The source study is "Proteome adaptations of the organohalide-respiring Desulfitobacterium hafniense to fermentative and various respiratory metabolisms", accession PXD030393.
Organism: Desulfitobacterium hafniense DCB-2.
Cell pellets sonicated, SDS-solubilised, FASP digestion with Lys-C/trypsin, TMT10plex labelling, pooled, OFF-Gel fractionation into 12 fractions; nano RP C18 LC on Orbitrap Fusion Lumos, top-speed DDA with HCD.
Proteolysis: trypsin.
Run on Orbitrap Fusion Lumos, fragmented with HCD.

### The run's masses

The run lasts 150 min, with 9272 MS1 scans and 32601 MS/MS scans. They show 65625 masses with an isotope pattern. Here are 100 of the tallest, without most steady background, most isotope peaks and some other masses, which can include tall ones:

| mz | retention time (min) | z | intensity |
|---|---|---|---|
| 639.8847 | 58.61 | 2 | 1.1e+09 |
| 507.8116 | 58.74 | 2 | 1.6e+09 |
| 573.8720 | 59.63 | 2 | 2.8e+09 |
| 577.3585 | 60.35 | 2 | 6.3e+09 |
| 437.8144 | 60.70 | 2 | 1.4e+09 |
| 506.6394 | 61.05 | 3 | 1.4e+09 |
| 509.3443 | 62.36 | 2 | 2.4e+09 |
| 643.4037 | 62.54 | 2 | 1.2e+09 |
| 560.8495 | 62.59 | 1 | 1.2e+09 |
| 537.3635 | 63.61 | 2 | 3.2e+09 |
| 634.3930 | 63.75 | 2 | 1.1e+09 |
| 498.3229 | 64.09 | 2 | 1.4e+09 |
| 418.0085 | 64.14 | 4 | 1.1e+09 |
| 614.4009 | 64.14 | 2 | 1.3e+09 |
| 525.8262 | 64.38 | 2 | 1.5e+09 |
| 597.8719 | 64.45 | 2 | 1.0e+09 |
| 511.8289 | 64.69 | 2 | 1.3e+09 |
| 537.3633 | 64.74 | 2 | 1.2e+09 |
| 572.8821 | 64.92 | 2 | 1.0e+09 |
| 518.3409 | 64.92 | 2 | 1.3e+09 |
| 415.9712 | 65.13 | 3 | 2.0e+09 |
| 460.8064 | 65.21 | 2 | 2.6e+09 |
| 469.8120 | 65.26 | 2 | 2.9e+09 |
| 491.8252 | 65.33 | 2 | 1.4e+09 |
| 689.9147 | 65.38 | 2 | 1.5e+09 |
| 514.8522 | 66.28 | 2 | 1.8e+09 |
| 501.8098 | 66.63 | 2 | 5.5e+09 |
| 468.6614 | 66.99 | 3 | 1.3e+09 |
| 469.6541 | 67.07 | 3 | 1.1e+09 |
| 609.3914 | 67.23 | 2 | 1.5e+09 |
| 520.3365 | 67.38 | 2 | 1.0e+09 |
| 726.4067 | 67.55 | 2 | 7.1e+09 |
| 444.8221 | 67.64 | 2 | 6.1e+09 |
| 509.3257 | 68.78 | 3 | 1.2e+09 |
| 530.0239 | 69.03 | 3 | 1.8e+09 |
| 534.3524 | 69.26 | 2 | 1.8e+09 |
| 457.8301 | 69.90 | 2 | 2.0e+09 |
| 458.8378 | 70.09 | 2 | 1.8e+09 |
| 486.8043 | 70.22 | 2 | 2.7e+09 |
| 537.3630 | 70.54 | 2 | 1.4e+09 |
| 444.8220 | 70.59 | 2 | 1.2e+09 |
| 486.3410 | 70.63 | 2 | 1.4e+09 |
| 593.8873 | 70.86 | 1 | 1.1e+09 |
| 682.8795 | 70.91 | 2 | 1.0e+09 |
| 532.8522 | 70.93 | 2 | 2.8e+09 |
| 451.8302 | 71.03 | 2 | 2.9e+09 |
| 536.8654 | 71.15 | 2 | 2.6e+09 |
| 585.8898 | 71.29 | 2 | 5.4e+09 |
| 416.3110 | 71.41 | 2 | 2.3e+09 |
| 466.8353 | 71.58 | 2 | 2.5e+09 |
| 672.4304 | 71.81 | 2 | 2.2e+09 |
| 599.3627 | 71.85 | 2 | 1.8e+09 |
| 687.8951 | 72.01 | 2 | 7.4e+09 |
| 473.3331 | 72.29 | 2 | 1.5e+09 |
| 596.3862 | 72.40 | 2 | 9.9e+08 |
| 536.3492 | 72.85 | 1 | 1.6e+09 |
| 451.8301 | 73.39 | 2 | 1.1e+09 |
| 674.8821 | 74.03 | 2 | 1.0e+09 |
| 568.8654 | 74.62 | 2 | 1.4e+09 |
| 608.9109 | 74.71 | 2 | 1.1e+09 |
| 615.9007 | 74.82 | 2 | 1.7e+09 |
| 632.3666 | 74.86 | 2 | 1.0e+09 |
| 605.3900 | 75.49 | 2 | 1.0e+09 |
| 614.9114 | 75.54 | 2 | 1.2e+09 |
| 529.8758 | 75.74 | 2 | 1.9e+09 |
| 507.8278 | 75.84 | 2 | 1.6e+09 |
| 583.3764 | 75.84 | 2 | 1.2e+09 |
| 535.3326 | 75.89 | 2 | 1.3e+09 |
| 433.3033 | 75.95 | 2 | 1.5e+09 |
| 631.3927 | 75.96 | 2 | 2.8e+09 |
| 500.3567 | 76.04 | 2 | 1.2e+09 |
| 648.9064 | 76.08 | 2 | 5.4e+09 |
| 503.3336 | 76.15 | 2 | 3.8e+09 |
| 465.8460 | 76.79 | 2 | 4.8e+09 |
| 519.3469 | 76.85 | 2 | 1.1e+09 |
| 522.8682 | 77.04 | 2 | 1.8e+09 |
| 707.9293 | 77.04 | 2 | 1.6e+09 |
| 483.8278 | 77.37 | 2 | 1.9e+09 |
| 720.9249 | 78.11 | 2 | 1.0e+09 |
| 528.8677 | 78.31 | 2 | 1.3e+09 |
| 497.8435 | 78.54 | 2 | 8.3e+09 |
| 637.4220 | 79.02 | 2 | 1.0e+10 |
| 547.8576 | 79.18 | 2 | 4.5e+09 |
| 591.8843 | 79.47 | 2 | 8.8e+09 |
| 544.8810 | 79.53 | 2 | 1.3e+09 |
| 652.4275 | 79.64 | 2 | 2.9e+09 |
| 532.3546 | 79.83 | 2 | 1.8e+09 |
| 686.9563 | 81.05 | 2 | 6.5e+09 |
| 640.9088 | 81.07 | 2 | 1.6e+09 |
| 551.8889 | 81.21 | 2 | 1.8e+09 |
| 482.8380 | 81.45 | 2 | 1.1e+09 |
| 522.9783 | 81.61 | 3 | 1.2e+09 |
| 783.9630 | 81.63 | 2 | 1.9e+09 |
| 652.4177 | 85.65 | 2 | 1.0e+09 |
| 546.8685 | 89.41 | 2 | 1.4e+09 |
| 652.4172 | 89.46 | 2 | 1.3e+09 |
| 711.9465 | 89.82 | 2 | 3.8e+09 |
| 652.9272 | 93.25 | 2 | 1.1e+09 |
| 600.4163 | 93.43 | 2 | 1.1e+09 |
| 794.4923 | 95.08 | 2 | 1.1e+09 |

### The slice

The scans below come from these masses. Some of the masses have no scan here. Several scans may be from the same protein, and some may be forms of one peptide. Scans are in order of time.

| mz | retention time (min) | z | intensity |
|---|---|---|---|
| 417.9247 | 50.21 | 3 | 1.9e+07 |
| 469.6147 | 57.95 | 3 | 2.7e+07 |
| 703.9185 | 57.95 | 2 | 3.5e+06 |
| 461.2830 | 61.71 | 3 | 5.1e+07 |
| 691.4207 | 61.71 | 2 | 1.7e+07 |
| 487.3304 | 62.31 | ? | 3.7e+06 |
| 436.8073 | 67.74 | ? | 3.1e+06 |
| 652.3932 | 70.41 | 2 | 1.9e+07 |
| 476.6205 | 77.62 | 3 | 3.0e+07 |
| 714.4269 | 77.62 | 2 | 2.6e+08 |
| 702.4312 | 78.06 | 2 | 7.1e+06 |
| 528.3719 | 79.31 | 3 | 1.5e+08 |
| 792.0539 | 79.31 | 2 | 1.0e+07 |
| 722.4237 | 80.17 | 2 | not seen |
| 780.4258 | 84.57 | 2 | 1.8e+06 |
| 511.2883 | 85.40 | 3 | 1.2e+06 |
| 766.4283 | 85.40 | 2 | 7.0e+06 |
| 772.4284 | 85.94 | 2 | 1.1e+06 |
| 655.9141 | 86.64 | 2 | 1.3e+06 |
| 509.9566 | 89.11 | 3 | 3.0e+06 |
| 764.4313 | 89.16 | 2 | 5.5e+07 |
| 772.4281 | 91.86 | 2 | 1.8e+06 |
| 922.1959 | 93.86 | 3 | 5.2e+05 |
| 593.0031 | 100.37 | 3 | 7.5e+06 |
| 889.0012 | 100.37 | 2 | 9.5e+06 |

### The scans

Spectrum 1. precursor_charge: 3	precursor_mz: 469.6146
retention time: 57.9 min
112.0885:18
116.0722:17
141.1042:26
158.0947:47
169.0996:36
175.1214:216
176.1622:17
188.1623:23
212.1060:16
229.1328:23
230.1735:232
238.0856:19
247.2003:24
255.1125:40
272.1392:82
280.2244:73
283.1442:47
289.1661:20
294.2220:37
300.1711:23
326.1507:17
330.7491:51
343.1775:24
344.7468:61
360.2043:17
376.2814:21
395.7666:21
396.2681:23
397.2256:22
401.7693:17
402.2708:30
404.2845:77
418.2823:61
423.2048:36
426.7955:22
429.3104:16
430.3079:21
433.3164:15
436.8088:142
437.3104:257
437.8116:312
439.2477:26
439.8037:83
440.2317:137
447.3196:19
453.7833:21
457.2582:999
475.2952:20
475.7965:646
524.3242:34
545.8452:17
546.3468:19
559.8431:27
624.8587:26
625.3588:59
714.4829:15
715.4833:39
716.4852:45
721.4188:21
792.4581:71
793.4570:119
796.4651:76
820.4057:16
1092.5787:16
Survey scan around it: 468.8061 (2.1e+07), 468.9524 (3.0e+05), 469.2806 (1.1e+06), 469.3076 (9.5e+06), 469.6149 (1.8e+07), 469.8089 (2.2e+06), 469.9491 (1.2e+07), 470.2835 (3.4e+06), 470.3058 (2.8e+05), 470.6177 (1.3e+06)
Candidates, best first:
* [TMT6plex]-K[TMT6plex]TFDPANR, probability 99%
Assignments:
- y4, 457.2582
- b4^2, 475.7965
- cleaved tag, 230.1735
- y1, 175.1214
- y4-NH3, 440.2317
- y2-NH3, 272.1392
- b3^2, 418.2823
- b2^2, 344.7468
- y1-NH3, 158.0947
- internal PAN, 283.1442
- b1^2, 294.2220
- internal PA, 169.0996
- b5^2, 524.3242
- b6^2, 559.8431
- internal PA-CO, 141.1042
- y4-H2O, 439.2477
- y3-NH3, 343.1775
- y4^2, 229.1328
- y2, 289.1661
- imm. R-NH3, 112.0885
- y3, 360.2043
- y7, 820.4057

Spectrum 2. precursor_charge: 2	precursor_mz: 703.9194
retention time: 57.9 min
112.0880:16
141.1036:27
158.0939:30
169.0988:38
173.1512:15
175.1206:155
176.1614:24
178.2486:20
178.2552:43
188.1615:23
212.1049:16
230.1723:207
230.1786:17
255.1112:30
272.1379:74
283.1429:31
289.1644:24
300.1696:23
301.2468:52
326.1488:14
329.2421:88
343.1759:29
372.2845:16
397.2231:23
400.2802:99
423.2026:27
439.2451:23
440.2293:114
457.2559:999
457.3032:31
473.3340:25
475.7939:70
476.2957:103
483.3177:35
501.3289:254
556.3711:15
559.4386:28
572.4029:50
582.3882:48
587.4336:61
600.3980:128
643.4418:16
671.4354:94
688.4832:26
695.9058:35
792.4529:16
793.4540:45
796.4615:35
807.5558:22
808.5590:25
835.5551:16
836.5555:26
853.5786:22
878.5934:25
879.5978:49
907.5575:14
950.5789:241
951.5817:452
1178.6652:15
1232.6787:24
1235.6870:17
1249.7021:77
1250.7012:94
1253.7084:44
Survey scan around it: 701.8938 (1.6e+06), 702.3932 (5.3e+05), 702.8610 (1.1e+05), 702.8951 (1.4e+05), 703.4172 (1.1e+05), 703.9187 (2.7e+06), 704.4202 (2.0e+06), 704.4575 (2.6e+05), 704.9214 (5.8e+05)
Same neutral mass as scan 1, at another charge and at about the same time. The peaks in common include that scan's b4^2, y1, y2 and y4.
Candidates, best first:
* [TMT6plex]-K[TMT6plex]TFDPANR, probability 99%
Assignments:
- y4, 457.2559
- b4, 950.5789
- cleaved tag, 230.1723
- y1, 175.1206
- y4-NH3, 440.2293
- y2-NH3, 272.1379
- b4^2, 475.7939
- b1, 587.4336
- internal PA, 169.0988
- internal PAN, 283.1429
- y1-NH3, 158.0939
- y3-NH3, 343.1759
- a1, 559.4386
- internal PA-CO, 141.1036
- b2, 688.4832
- y2, 289.1644
- y4-H2O, 439.2451
- a3, 807.5558
- b3, 835.5551
- imm. R-NH3, 112.0880

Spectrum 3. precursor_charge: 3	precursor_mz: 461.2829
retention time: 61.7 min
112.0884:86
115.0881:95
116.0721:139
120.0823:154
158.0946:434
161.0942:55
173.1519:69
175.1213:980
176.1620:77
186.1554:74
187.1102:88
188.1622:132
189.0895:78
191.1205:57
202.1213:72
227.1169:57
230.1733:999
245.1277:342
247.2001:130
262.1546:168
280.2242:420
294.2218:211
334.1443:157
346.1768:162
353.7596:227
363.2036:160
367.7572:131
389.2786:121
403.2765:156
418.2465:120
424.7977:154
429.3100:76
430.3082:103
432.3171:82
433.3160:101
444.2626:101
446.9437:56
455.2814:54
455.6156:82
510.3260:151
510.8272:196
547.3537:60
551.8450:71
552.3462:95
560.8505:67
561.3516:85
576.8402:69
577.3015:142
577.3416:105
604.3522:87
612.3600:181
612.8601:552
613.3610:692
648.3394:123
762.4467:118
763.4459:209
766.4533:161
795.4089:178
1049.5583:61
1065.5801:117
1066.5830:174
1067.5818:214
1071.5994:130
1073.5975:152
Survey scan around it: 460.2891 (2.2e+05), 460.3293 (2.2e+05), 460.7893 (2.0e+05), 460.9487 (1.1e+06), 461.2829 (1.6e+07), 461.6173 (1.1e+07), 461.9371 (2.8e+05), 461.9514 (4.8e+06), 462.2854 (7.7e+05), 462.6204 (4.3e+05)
Candidates, best first:
* [TMT6plex]-K[TMT6plex]FADVTSR, probability 99%
Assignments:
- cleaved tag, 230.1733
- y1, 175.1213
- y1-NH3, 158.0946
- y2-NH3, 245.1277
- b1^2, 294.2218
- y7, 795.4089
- y2, 262.1546
- y3-NH3, 346.1768
- y3, 363.2036
- internal FAD, 334.1443
- b3^2, 403.2765
- imm. F, 120.0823
- b5^2, 510.3260
- y5, 577.3015
- b2^2, 367.7572
- y6, 648.3394
- y4-H2O, 444.2626
- b6-H2O^2 13C, 552.3462
- imm. R-NH3, 112.0884
- b6^2 13C, 561.3516
- precursor-H2O^3 13C, 455.6156
- b6-H2O^2, 551.8450
- b6^2, 560.8505
- precursor-H2O^3, 455.2814

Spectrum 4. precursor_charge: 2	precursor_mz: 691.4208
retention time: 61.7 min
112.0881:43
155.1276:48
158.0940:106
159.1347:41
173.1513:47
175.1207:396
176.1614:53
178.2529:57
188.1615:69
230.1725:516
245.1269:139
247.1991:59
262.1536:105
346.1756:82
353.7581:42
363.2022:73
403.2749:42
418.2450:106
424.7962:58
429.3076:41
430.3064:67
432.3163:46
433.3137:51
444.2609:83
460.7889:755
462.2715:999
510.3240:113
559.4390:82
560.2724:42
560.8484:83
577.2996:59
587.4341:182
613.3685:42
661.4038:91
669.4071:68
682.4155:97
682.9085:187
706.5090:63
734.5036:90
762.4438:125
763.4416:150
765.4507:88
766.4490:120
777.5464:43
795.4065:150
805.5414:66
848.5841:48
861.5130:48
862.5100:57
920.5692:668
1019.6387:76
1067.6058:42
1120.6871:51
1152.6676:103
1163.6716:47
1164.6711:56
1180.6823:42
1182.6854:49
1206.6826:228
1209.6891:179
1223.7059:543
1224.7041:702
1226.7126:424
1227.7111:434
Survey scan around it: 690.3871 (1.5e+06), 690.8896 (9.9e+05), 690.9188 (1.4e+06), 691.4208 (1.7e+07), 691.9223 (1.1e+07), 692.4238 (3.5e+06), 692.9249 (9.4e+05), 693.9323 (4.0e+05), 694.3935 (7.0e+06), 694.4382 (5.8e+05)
Same neutral mass as scan 3, at another charge and at about the same time. The peaks in common include that scan's b5^2, b6^2, y1, y2, y3, y5 and y7.
Candidates, best first:
* [TMT6plex]-K[TMT6plex]FADVTSR, probability 99%
Assignments:
- y4, 462.2715
- b4^2, 460.7889
- b4, 920.5692
- cleaved tag, 230.1725
- y1, 175.1207
- precursor-NH3^2, 682.9085
- b1, 587.4341
- y7, 795.4065
- y2-NH3, 245.1269
- b5^2, 510.3240
- y1-NH3, 158.0940
- y2, 262.1536
- precursor-H2O^2, 682.4155
- b2, 734.5036
- b6^2, 560.8484
- y4-H2O, 444.2609
- y3-NH3, 346.1756
- a1, 559.4390
- b5, 1019.6387
- y3, 363.2022
- b3, 805.5414
- a2, 706.5090
- y5, 577.2996
- b6, 1120.6871
- imm. R-NH3, 112.0881
- a3, 777.5464
- y5-NH3, 560.2724

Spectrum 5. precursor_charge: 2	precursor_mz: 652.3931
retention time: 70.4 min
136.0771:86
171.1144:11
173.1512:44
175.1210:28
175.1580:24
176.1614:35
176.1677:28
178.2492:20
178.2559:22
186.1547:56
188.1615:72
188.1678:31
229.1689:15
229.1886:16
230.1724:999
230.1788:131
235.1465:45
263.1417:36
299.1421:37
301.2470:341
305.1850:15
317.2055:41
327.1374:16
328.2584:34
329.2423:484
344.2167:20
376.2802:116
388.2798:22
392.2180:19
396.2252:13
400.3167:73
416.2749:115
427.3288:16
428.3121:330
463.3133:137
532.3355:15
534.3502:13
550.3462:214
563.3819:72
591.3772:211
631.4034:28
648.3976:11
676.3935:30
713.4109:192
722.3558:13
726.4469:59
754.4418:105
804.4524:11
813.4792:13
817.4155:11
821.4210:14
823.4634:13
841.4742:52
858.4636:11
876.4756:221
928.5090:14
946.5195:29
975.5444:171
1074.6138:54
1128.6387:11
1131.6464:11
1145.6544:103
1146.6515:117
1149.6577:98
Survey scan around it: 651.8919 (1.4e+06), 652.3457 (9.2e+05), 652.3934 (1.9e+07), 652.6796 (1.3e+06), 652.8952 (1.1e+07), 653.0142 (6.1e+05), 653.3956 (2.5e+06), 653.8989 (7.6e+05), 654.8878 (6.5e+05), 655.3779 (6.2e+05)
Candidates, best first:
* [TMT6plex]-VVYYSSK[TMT6plex], probability 99%
Assignments:
- cleaved tag, 230.1724
- b1, 329.2423
- a1, 301.2470
- b2, 428.3121
- y5, 876.4756
- y3, 550.3462
- b3, 591.3772
- y4, 713.4109
- y6, 975.5444
- y2, 463.3133
- y1, 376.2802
- b4, 754.4418
- imm. Y, 136.0771
- a2, 400.3167
- a3, 563.3819
- a4, 726.4469
- b5, 841.4742
- internal VY-CO, 235.1465
- internal YY-CO, 299.1421
- internal VY, 263.1417
- internal YY, 327.1374
- y3-H2O, 532.3355
- b6, 928.5090
- b5-H2O, 823.4634
- a5, 813.4792
- y5-H2O, 858.4636

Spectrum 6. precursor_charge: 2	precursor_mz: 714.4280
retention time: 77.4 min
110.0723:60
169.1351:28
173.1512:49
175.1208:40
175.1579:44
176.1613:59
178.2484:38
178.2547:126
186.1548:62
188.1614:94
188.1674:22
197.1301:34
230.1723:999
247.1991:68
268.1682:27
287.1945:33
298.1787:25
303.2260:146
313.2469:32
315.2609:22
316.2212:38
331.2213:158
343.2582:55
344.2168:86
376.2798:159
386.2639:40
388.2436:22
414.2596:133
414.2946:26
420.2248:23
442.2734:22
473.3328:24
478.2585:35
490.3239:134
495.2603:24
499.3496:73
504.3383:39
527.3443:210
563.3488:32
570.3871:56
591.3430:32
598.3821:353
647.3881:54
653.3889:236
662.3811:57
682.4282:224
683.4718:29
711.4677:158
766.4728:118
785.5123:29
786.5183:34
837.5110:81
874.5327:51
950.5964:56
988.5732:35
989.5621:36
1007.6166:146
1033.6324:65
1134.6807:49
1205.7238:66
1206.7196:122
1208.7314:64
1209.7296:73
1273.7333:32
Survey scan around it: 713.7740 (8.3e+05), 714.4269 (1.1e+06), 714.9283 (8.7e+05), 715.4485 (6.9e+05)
Candidates, best first:
* [TMT6plex]-TM[Oxidation]LAIYNK[TMT6plex], probability 99%
Assignments:
- cleaved tag, 230.1723
- b4-CH4SO, 598.3821
- y3, 653.3889
- precursor-CH4SO^2, 682.4282
- b3-CH4SO, 527.3443
- y1, 376.2798
- b1, 331.2213
- b5-CH4SO, 711.4677
- a1, 303.2260
- y2, 490.3239
- b2-CH4SO, 414.2596
- y4, 766.4728
- y5, 837.5110
- y7-CH4SO, 1033.6324
- b4, 662.3811
- y6, 950.5964
- b6-CH4SO, 874.5327
- b2, 478.2585
- b7-CH4SO, 988.5732
- a3, 563.3488
- b3, 591.3430

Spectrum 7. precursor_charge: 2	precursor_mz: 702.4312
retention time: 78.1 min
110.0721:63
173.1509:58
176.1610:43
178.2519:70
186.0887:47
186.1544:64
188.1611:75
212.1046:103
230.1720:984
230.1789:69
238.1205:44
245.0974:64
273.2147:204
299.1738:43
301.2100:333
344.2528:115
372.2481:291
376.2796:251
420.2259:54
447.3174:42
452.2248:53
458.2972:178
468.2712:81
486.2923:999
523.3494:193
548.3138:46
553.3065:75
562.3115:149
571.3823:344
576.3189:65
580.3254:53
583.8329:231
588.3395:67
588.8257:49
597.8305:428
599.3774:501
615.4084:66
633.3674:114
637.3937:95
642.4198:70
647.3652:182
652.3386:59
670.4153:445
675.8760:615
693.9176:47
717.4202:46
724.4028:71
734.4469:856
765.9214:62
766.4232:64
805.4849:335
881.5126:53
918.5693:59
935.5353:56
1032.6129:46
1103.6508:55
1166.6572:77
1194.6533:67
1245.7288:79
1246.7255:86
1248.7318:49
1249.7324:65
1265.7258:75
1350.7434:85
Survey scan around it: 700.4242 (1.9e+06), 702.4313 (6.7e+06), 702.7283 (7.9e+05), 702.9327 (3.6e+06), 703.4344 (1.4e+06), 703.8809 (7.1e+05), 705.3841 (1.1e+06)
Candidates, best first:
* [TMT6plex]-AANIAPNFK[TMT6plex], probability 99%
Assignments:
- b3, 486.2923
- cleaved tag, 230.1720
- y4, 734.4469
- b4, 599.3774
- b5, 670.4153
- a4, 571.3823
- y5, 805.4849
- b1, 301.2100
- b2, 372.2481
- y1, 376.2796
- a1, 273.2147
- y2, 523.3494
- a3, 458.2972
- a2, 344.2528
- internal PN, 212.1046
- y3, 637.3937
- a5, 642.4198
- y6, 918.5693
- y8, 1103.6508
- b7, 881.5126
- internal AN, 186.0887
- precursor-NH3^2, 693.9176
- y4-NH3, 717.4202
- y7, 1032.6129
- internal ANI, 299.1738

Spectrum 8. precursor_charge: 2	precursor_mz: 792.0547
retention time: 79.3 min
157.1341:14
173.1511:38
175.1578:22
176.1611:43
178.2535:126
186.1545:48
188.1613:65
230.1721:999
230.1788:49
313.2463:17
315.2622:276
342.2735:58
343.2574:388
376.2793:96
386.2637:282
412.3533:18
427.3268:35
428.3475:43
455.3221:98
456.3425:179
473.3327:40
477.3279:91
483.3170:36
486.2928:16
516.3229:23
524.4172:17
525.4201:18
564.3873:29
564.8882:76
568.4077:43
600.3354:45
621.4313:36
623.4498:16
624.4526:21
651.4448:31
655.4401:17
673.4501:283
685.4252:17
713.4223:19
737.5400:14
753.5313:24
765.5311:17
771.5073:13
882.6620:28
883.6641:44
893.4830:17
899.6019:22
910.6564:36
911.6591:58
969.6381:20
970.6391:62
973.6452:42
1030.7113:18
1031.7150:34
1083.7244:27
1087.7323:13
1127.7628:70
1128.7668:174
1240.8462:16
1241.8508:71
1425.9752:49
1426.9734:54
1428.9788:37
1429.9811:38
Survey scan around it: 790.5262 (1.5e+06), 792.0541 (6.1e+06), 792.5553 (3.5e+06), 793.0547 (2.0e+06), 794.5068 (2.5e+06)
Candidates, best first:
* [TMT6plex]-ILPK[TMT6plex]PVTK[TMT6plex], probability 99%
Assignments:
- cleaved tag, 230.1721
- b1, 343.2574
- y4, 673.4501
- a1, 315.2622
- b2, 456.3425
- y1, 376.2793
- y2, 477.3279
- y6, 1127.7628
- internal LPK[TMT6plex], 568.4077
- a2, 428.3475
- b4, 910.6564
- internal PK[TMT6plex]PV, 651.4448
- y6^2, 564.3873
- a4, 882.6620
- y5, 1030.7113
- y4-H2O, 655.4401
- y7, 1240.8462

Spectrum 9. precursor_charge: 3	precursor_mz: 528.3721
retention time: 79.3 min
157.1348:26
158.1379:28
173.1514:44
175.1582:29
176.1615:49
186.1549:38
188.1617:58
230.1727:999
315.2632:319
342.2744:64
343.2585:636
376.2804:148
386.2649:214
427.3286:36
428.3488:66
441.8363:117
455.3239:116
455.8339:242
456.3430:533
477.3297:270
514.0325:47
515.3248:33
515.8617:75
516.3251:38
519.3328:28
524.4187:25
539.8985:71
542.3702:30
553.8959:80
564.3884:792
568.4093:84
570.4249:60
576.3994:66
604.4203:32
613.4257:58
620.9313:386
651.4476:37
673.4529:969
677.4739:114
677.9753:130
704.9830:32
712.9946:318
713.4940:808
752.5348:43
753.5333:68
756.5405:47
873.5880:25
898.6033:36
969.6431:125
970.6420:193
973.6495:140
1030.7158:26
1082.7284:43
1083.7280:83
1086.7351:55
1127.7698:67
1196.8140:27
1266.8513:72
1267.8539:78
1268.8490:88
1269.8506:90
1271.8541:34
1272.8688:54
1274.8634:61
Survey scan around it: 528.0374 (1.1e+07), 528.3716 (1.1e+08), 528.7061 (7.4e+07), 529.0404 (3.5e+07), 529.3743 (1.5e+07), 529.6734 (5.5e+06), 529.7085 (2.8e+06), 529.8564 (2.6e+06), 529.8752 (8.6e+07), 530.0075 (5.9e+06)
The same neutral mass as scan 8, at another charge and at about the same time. The peaks in common include scan 8's b1, b2, y1, y2, y4, y5, y6 and y6^2.
Candidates, best first:
* [TMT6plex]-ILPK[TMT6plex]PVTK[TMT6plex], probability 99%
Assignments:
- cleaved tag, 230.1727
- y4, 673.4529
- y6^2, 564.3884
- b1, 343.2585
- b2, 456.3430
- y7^2, 620.9313
- a1, 315.2632
- y2, 477.3297
- b4^2, 455.8339
- y1, 376.2804
- internal PK[TMT6plex], 455.3239
- internal LPK[TMT6plex], 568.4093
- b6^2, 553.8959
- y5^2, 515.8617
- y6, 1127.7698
- a2, 428.3488
- y3, 576.3994
- internal PK[TMT6plex]PV, 651.4476
- internal PK[TMT6plex]-CO, 427.3286
- b7^2, 604.4203
- y5, 1030.7158

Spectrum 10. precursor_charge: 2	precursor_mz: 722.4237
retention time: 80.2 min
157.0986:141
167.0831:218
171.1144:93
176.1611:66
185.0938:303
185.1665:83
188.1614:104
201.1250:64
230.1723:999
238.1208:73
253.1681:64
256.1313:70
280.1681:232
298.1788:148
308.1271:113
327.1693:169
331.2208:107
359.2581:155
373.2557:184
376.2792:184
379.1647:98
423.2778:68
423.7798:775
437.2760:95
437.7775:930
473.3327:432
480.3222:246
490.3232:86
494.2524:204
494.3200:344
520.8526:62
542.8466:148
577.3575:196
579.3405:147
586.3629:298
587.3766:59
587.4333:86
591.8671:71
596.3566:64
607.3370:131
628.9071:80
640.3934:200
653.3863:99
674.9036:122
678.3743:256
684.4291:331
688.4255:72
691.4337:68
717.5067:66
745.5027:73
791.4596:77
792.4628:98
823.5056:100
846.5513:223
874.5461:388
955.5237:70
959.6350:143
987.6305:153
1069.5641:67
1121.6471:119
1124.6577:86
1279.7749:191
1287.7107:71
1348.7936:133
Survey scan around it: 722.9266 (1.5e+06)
Candidates, best first:
* [TMT6plex]-TM[Dioxidation]LAIYNK[TMT6plex], probability 40%
Assignments:
- cleaved tag, 230.1723
- b4, 678.3743
- b2, 494.2524
- y1, 376.2792
- a3, 579.3405
- b3, 607.3370
- b1, 331.2208
- y3, 653.3863
- y2, 490.3232
- b5, 791.4596

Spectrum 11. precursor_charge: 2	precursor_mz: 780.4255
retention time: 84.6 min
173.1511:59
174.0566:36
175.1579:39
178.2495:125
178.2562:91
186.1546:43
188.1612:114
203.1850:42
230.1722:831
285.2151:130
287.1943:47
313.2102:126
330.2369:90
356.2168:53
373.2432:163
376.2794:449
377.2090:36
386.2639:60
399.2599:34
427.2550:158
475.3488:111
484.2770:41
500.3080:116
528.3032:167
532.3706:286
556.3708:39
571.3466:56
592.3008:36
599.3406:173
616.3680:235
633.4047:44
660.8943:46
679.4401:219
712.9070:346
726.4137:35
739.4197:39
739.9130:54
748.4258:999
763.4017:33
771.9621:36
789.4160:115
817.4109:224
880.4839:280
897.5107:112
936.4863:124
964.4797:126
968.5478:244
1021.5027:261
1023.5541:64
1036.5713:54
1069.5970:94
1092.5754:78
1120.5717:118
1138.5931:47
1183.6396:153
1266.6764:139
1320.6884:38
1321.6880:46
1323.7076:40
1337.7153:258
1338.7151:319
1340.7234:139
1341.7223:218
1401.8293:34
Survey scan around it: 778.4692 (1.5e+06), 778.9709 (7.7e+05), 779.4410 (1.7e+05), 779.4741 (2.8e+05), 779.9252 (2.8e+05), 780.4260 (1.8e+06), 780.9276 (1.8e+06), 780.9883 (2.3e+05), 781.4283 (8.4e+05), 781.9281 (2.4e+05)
Candidates, best first:
* [TMT6plex]-M[Oxidation]NTAW[Dioxidation]FGVK[TMT6plex], probability 90%
Assignments:
- precursor-CH4SO^2, 748.4258
- cleaved tag, 230.1722
- y1, 376.2794
- y3, 532.3706
- y5-NH3, 880.4839
- b7-CH4SO, 1021.5027
- y6, 968.5478
- b5-CH4SO, 817.4109
- y4, 679.4401
- b4-CH4SO, 599.3406
- b3-CH4SO, 528.3032
- b2-CH4SO, 427.2550
- y8, 1183.6396
- b6-CH4SO, 964.4797
- b8-CH4SO, 1120.5717
- y5, 897.5107
- y2, 475.3488
- y7, 1069.5970
- b3, 592.3008
- b1, 377.2090

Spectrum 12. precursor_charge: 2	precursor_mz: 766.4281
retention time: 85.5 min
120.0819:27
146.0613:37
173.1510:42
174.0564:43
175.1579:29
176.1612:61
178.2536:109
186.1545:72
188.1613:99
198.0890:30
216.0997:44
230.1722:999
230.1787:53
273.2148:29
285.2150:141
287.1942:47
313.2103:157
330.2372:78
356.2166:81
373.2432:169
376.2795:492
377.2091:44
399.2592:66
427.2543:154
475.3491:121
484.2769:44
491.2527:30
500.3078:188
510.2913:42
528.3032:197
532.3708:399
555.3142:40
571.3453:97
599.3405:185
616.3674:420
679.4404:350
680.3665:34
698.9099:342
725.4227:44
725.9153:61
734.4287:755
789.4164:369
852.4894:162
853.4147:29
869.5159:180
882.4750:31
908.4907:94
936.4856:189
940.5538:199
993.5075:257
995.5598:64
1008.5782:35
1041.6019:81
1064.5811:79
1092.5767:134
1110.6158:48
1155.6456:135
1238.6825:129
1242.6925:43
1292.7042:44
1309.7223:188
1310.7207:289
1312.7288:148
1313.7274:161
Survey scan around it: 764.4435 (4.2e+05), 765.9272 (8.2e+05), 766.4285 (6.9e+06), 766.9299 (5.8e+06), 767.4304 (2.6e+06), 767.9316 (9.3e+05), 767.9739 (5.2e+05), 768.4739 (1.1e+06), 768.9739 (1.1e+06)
Compared with scan 11, the neutral mass is about 27.99 Da lighter. Shared peaks include that scan's b1, y1, y2, y3 and y4. Moved by the same mass: that scan's y5 to 869.5159, y6 to 940.5538, y7 to 1041.6019, y8 to 1155.6456.
Candidates, best first:
* [TMT6plex]-M[Oxidation]NTAW[Trp->Kynurenin]FGVK[TMT6plex], probability 90%
Assignments:
- cleaved tag, 230.1722
- precursor-CH4SO^2, 734.4287
- y1, 376.2795
- y3, 532.3708
- b5-CH4SO, 789.4164
- y4, 679.4404
- b7-CH4SO, 993.5075
- y6, 940.5538
- b3-CH4SO, 528.3032
- b6-CH4SO, 936.4856
- b4-CH4SO, 599.3405
- y5, 869.5159
- y5-NH3, 852.4894
- b2-CH4SO, 427.2543
- y8, 1155.6456
- b8-CH4SO, 1092.5767
- y2, 475.3491
- y7, 1041.6019
- b1, 377.2091
- b2, 491.2527
- b5, 853.4147
- imm. F, 120.0819

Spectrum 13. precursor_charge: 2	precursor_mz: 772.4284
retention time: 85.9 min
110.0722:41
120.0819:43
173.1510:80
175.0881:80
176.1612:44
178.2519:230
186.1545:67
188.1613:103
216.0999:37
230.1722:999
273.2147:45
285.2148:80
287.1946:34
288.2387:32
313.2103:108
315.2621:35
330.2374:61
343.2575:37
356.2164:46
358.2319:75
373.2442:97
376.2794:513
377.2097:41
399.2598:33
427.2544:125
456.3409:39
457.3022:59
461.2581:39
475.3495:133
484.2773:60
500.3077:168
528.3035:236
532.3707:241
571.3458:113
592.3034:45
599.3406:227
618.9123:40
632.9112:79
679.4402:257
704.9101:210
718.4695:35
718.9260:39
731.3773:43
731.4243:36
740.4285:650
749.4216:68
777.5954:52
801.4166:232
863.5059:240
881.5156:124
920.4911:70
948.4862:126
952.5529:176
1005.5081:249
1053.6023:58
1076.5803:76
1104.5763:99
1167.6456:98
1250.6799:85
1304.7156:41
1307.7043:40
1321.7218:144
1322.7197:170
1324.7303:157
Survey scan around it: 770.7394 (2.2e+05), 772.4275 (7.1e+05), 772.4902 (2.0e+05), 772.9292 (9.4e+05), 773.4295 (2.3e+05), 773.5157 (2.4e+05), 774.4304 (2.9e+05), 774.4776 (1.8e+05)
Against scan 12, the neutral mass is about 12.00 Da heavier. Shared peaks include that scan's b1, y1, y2, y3 and y4. Shifted by that mass: scan 12's y5 to 881.5156, y6 to 952.5529, y7 to 1053.6023, y8 to 1167.6456.
Candidates, best first:
* [TMT6plex]-M[Oxidation]NTAW[Oxidation]FGVK[TMT6plex], probability 90%
Assignments:
- cleaved tag, 230.1722
- precursor-CH4SO^2, 740.4285
- y1, 376.2794
- y4, 679.4402
- b7-CH4SO, 1005.5081
- y3, 532.3707
- b3-CH4SO, 528.3035
- b5-CH4SO, 801.4166
- b4-CH4SO, 599.3406
- y6, 952.5529
- y2, 475.3495
- b6-CH4SO, 948.4862
- b2-CH4SO, 427.2544
- y5, 881.5156
- b8-CH4SO, 1104.5763
- y8, 1167.6456
- y7, 1053.6023
- b3, 592.3034
- imm. F, 120.0819
- b1, 377.2097

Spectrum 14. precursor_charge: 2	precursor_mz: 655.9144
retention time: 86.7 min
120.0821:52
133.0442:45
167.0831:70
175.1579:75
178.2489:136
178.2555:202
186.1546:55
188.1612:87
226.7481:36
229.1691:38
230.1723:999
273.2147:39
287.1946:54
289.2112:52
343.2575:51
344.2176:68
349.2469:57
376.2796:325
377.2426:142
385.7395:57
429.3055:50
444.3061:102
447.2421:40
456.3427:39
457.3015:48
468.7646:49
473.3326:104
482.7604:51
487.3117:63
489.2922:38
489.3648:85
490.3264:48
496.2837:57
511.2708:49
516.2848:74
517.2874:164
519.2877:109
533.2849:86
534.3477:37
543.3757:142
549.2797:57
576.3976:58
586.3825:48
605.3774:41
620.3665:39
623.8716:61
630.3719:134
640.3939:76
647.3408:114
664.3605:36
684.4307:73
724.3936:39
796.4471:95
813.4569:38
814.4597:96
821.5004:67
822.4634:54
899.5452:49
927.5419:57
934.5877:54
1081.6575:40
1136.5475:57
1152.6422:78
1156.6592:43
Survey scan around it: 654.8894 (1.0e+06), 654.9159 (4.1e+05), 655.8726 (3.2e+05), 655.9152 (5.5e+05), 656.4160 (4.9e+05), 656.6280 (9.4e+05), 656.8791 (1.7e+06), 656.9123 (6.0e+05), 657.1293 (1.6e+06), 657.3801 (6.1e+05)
Candidates, best first:
* [TMT6plex]-FLGTSSIK[TMT6plex], probability 98%
Assignments:
- cleaved tag, 230.1723
- y1, 376.2796
- b1, 377.2426
- y2, 489.3648
- y6, 821.5004
- y3, 576.3976
- a1, 349.2469
- y7, 934.5877
- b6, 822.4634
- imm. F, 120.0821
- b2, 490.3264

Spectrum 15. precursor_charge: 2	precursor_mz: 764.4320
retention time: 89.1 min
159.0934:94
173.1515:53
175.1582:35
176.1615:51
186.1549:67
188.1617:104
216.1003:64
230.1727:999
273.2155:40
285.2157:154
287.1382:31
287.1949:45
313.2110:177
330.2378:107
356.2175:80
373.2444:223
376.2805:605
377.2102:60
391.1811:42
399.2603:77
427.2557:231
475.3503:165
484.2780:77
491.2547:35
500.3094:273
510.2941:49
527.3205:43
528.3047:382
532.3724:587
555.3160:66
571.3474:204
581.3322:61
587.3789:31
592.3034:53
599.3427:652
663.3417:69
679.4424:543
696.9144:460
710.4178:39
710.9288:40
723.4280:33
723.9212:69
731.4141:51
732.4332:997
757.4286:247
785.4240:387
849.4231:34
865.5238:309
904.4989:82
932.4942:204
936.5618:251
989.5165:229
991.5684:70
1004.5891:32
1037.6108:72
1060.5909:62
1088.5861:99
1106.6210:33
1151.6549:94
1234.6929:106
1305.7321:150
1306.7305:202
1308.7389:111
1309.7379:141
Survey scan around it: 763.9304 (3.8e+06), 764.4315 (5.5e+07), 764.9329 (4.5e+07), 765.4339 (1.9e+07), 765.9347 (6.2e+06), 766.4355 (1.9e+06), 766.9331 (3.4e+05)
Compared with scan 13, this peptide measures about 15.99 Da lighter. Shared peaks include scan 13's b1, b3, y1, y2, y3 and y4. Shifted by that mass: that scan's y5 to 865.5238, y6 to 936.5618, y7 to 1037.6108, y8 to 1151.6549.
Candidates, best first:
* [TMT6plex]-M[Oxidation]NTAWFGVK[TMT6plex], probability 99%
Assignments:
- cleaved tag, 230.1727
- precursor-CH4SO^2, 732.4332
- b4-CH4SO, 599.3427
- y1, 376.2805
- y3, 532.3724
- y4, 679.4424
- b5-CH4SO, 785.4240
- b3-CH4SO, 528.3047
- y5, 865.5238
- y6, 936.5618
- b2-CH4SO, 427.2557
- b7-CH4SO, 989.5165
- b6-CH4SO, 932.4942
- y2, 475.3503
- b8-CH4SO, 1088.5861
- y8, 1151.6549
- imm. W, 159.0934
- y7, 1037.6108
- b4, 663.3417
- b1, 377.2102
- b3, 592.3034
- internal WFG, 391.1811
- b2, 491.2547
- b5, 849.4231
- internal NTA, 287.1382

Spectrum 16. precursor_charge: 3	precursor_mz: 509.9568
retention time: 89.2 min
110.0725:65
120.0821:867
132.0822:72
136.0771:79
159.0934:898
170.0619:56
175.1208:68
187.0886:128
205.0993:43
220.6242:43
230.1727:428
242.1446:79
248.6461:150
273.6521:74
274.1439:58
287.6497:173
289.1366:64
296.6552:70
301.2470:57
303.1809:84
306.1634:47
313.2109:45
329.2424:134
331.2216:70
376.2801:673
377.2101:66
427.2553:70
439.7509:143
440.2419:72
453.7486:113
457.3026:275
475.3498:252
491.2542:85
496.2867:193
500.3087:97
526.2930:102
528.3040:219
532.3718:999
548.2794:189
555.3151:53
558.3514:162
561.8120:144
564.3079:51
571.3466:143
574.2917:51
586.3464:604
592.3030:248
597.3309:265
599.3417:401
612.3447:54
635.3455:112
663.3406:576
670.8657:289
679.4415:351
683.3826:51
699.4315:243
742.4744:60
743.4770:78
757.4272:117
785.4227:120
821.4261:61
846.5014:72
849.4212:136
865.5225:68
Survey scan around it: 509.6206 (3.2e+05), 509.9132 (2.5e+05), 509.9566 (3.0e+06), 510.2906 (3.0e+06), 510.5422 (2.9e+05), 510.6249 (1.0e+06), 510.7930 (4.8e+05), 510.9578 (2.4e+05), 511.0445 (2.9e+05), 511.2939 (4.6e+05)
The same neutral mass as scan 15, at another charge and at about the same time. Shared peaks include scan 15's b3, b4, b5, y1, y2, y3, y4 and y5.
Candidates, best first:
* [TMT6plex]-M[Oxidation]NTAWFGVK[TMT6plex], probability 99%
Assignments:
- y3, 532.3718
- imm. W, 159.0934
- imm. F, 120.0821
- y1, 376.2801
- b4, 663.3406
- cleaved tag, 230.1727
- b4-CH4SO, 599.3417
- y4, 679.4415
- y2, 475.3498
- b3, 592.3030
- b3-CH4SO, 528.3040
- b5, 849.4212
- b5-CH4SO, 785.4227
- a4, 635.3455
- b2, 491.2542
- b2-CH4SO, 427.2553
- y5, 865.5225
- b1, 377.2101
- a5, 821.4261
- b3-H2O, 574.2917
- a3, 564.3079
- internal FG, 205.0993

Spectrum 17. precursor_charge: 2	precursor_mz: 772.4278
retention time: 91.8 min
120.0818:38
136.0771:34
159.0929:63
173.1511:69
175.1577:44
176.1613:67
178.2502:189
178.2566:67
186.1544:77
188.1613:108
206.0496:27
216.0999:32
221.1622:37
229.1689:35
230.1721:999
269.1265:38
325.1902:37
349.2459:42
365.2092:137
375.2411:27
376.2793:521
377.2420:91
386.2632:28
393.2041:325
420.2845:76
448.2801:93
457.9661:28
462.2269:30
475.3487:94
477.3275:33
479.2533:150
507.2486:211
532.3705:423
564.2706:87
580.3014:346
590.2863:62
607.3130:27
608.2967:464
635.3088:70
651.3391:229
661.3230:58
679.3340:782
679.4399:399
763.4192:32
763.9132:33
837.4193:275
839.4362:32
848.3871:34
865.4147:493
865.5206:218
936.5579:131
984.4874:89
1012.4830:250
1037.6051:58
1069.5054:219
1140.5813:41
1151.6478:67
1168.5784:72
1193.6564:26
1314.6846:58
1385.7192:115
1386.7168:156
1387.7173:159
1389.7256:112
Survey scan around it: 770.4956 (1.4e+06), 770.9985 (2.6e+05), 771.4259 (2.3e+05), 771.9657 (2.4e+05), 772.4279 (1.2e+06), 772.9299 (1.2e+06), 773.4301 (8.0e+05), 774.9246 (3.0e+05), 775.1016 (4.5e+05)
Relative to scan 11, this peptide measures about 16.00 Da lighter. The peaks in common include that scan's y1, y2, y3 and y4.
Candidates, best first:
* [TMT6plex]-M[Dioxidation]NTAWFGVK[TMT6plex], probability 90%
Assignments:
- cleaved tag, 230.1721
- b4, 679.3340
- y1, 376.2793
- b5, 865.4147
- b3, 608.2967
- y3, 532.3705
- y4, 679.4399
- a3, 580.3014
- b1, 393.2041
- a5, 837.4193
- b6, 1012.4830
- a4, 651.3391
- b7, 1069.5054
- y5, 865.5206
- b2, 507.2486
- a2, 479.2533
- a1, 365.2092
- y6, 936.5579
- y2, 475.3487
- a6, 984.4874
- b8, 1168.5784
- y8, 1151.6478
- imm. W, 159.0929
- b3-H2O, 590.2863
- y7, 1037.6051
- b4-H2O, 661.3230
- a8, 1140.5813
- imm. F, 120.0818
- b5-NH3, 848.3871
- precursor-NH3^2, 763.9132
- internal NT, 216.0999
- precursor-H2O^2, 763.4192

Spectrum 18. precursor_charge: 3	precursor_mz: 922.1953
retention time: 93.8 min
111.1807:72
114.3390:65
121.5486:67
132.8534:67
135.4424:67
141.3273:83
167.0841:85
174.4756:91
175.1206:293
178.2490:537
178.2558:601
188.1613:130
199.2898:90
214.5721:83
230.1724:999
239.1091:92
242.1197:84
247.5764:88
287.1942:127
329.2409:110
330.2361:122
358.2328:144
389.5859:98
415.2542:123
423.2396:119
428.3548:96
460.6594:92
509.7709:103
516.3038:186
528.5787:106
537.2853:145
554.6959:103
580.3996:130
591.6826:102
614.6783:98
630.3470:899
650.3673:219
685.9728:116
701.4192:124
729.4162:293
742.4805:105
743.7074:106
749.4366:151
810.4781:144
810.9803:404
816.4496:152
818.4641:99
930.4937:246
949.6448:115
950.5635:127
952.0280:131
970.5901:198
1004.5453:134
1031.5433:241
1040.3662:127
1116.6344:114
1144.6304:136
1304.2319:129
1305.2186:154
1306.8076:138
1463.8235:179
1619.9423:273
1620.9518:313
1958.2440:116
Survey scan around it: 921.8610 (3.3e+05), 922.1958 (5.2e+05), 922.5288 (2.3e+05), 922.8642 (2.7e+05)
Candidates, best first:
* [TMT6plex]-GAGTNVSGGTIPSEK[TMT6plex]SIVINFTR picked at isotope +1, probability 99%
Assignments:
- cleaved tag, 230.1724
- b5, 630.3470
- y12^2 13C, 810.9803
- y12 13C, 1620.9518
- b6, 729.4162
- y1, 175.1206
- y12, 1619.9423
- b9, 930.4937
- b10, 1031.5433
- y5, 650.3673
- b4, 516.3038
- b7, 816.4496
- y6, 749.4366
- y4, 537.2853
- b2, 358.2328
- y12^2, 810.4781
- y9, 1306.8076
- b11, 1144.6304
- b1, 287.1942
- a6, 701.4192
- b3, 415.2542
- a2, 330.2361
- y3, 423.2396
- a11, 1116.6344

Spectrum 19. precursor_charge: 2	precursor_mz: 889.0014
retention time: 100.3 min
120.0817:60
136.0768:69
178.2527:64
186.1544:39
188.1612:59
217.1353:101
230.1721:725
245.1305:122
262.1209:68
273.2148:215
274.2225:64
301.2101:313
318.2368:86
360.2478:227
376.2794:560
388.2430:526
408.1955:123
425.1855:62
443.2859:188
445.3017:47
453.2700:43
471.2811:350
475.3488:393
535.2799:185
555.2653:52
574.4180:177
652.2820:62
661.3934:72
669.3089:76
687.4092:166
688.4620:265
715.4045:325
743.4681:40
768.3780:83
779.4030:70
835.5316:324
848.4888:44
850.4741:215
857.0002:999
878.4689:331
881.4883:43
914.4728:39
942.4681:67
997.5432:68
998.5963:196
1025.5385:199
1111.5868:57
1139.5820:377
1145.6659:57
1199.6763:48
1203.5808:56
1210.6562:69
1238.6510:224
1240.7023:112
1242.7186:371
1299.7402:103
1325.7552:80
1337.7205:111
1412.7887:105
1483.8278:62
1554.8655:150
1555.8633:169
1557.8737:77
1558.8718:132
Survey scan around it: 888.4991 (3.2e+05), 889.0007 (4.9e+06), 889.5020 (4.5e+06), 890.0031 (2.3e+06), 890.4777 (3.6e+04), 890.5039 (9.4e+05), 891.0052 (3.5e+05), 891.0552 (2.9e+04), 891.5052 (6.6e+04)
Candidates, best first:
* [TMT6plex]-ASM[Oxidation]PFYFNVVK[TMT6plex], probability 99%
Assignments:
- precursor-CH4SO^2, 857.0002
- cleaved tag, 230.1721
- y1, 376.2794
- b2, 388.2430
- y2, 475.3488
- b8-CH4SO, 1139.5820
- y8, 1242.7186
- b3-CH4SO, 471.2811
- b6-CH4SO, 878.4689
- b5-CH4SO, 715.4045
- y5, 835.5316
- b1, 301.2101
- y4, 688.4620
- a2, 360.2478
- b9-CH4SO, 1238.6510
- a1, 273.2148
- b7-CH4SO, 1025.5385
- y6, 998.5963
- b3, 535.2799
- y3, 574.4180
- internal PFY, 408.1955
- b10-CH4SO, 1337.7205
- y10-CH4SO, 1412.7887
- internal PFYFNV, 768.3780
- y9-CH4SO, 1325.7552
- internal PFYFN, 669.3089
- b5, 779.4030
- imm. Y, 136.0768
- b6, 942.4681
- internal YFN, 425.1855
- imm. F, 120.0817
- y7, 1145.6659
- b8, 1203.5808
- internal PFYF, 555.2653
- a6, 914.4728

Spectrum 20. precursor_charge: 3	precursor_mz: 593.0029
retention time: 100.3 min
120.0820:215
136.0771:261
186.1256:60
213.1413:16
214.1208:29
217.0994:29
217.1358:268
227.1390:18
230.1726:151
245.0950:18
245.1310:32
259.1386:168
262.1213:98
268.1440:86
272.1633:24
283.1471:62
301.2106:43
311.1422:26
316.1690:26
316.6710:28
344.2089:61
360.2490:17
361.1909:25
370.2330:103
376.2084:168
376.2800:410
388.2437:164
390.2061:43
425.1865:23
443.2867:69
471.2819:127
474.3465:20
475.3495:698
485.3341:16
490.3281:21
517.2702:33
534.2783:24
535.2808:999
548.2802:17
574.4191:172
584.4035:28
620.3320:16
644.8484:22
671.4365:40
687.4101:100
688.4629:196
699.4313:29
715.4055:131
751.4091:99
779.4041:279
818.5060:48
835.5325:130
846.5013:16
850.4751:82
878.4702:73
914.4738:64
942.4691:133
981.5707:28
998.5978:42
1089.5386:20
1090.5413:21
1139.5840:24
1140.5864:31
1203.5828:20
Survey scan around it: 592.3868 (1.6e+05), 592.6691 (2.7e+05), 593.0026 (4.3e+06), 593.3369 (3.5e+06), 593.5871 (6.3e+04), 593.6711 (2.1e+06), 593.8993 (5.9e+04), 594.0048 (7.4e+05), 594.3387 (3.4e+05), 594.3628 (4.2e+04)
Same neutral mass as scan 19, at another charge and at about the same time. The peaks in common include that scan's b6, b8, y1, y2, y3, y4, y5 and y6.
Candidates, best first:
* [TMT6plex]-ASM[Oxidation]PFYFNVVK[TMT6plex], probability 99%
Assignments:
- b3, 535.2808
- y2, 475.3495
- y1, 376.2800
- b5, 779.4041
- internal PF-CO, 217.1358
- imm. Y, 136.0771
- imm. F, 120.0820
- y4, 688.4629
- y3, 574.4191
- b2, 388.2437
- cleaved tag, 230.1726
- b6, 942.4691
- b5-CH4SO, 715.4055
- y5, 835.5325
- b3-CH4SO, 471.2819
- b2-H2O, 370.2330
- a5, 751.4091
- internal FN, 262.1213
- b6-CH4SO, 878.4702
- a6, 914.4738
- internal FY-CO, 283.1471
- internal NV-CO, 186.1256
- y5-NH3, 818.5060
- b1, 301.2106
- y6, 998.5978
- y4-NH3, 671.4365
- b3-H2O, 517.2702
- internal PF, 245.1310
- b8-CH4SO 13C, 1140.5864
- internal NV, 214.1208
- y6-NH3, 981.5707
- internal FY, 311.1422
- internal FNV, 361.1909
- b8-CH4SO, 1139.5840
- internal YFN, 425.1865
- b7 13C, 1090.5413
- b8, 1203.5828
- b7, 1089.5386
- a2, 360.2490

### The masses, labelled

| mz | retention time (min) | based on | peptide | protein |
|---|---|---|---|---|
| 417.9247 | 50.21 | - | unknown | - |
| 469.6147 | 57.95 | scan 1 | [TMT6plex]-K[TMT6plex]TFDPANR | D-lactate dehydrogenase (Cytochrome) (B8FVI5) |
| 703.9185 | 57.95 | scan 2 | [TMT6plex]-K[TMT6plex]TFDPANR | D-lactate dehydrogenase (Cytochrome) (B8FVI5) |
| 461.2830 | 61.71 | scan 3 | [TMT6plex]-K[TMT6plex]FADVTSR | secD |
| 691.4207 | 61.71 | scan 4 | [TMT6plex]-K[TMT6plex]FADVTSR | secD |
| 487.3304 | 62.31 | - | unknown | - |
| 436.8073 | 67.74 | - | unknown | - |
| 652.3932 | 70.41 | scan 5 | [TMT6plex]-VVYYSSK[TMT6plex] | DUF4317 family protein (B8FUA8) |
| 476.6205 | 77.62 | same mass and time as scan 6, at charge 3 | [TMT6plex]-TM[Oxidation]LAIYNK[TMT6plex] | D-lactate dehydrogenase (Cytochrome) (B8FVI5) |
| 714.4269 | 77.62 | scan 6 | [TMT6plex]-TM[Oxidation]LAIYNK[TMT6plex] | D-lactate dehydrogenase (Cytochrome) (B8FVI5) |
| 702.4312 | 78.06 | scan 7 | [TMT6plex]-AANIAPNFK[TMT6plex] | DUF4317 family protein (B8FUA8) |
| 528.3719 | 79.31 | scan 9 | [TMT6plex]-ILPK[TMT6plex]PVTK[TMT6plex] | D-lactate dehydrogenase (Cytochrome) (B8FVI5) |
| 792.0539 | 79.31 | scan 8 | [TMT6plex]-ILPK[TMT6plex]PVTK[TMT6plex] | D-lactate dehydrogenase (Cytochrome) (B8FVI5) |
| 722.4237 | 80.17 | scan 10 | [TMT6plex]-TM[Dioxidation]LAIYNK[TMT6plex] (only a guess) | D-lactate dehydrogenase (Cytochrome) (B8FVI5), if the peptide is right |
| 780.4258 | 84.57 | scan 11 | [TMT6plex]-M[Oxidation]NTAW[Dioxidation]FGVK[TMT6plex] | secD |
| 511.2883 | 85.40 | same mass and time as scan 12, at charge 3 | [TMT6plex]-M[Oxidation]NTAW[Trp->Kynurenin]FGVK[TMT6plex] | secD |
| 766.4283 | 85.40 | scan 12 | [TMT6plex]-M[Oxidation]NTAW[Trp->Kynurenin]FGVK[TMT6plex] | secD |
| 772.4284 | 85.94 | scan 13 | [TMT6plex]-M[Oxidation]NTAW[Oxidation]FGVK[TMT6plex] | secD |
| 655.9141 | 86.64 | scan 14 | [TMT6plex]-FLGTSSIK[TMT6plex] | secD |
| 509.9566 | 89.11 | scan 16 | [TMT6plex]-M[Oxidation]NTAWFGVK[TMT6plex] | secD |
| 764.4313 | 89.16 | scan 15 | [TMT6plex]-M[Oxidation]NTAWFGVK[TMT6plex] | secD |
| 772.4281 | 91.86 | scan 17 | [TMT6plex]-M[Dioxidation]NTAWFGVK[TMT6plex] | secD |
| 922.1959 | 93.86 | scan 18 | [TMT6plex]-GAGTNVSGGTIPSEK[TMT6plex]SIVINFTR picked at isotope +1 | D-lactate dehydrogenase (Cytochrome) (B8FVI5) |
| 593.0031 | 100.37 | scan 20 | [TMT6plex]-ASM[Oxidation]PFYFNVVK[TMT6plex] | secD |
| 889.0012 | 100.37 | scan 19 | [TMT6plex]-ASM[Oxidation]PFYFNVVK[TMT6plex] | secD |

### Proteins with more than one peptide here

- Scans 1, 2, 6, 8, 9 and 18: 4 peptides of D-lactate dehydrogenase (Cytochrome) (Dhaf_4382, B8FVI5). These scans cover residues 70-92, 212-219, 221-228 and 443-450 of its 459 residues. Scan 10 may belong here too.
- Scans 3, 4, 11, 12, 13, 14, 15, 16, 17, 19 and 20: 4 peptides of Multifunctional fusion protein (secD, B8FQU8). These scans cover residues 158-165, 356-363, 398-406 and 433-443 of its 735 residues.
- Scans 5 and 7: 2 peptides of DUF4317 family protein (Dhaf_2494, B8FUA8). These scans cover residues 212-218 and 325-333 of its 387 residues.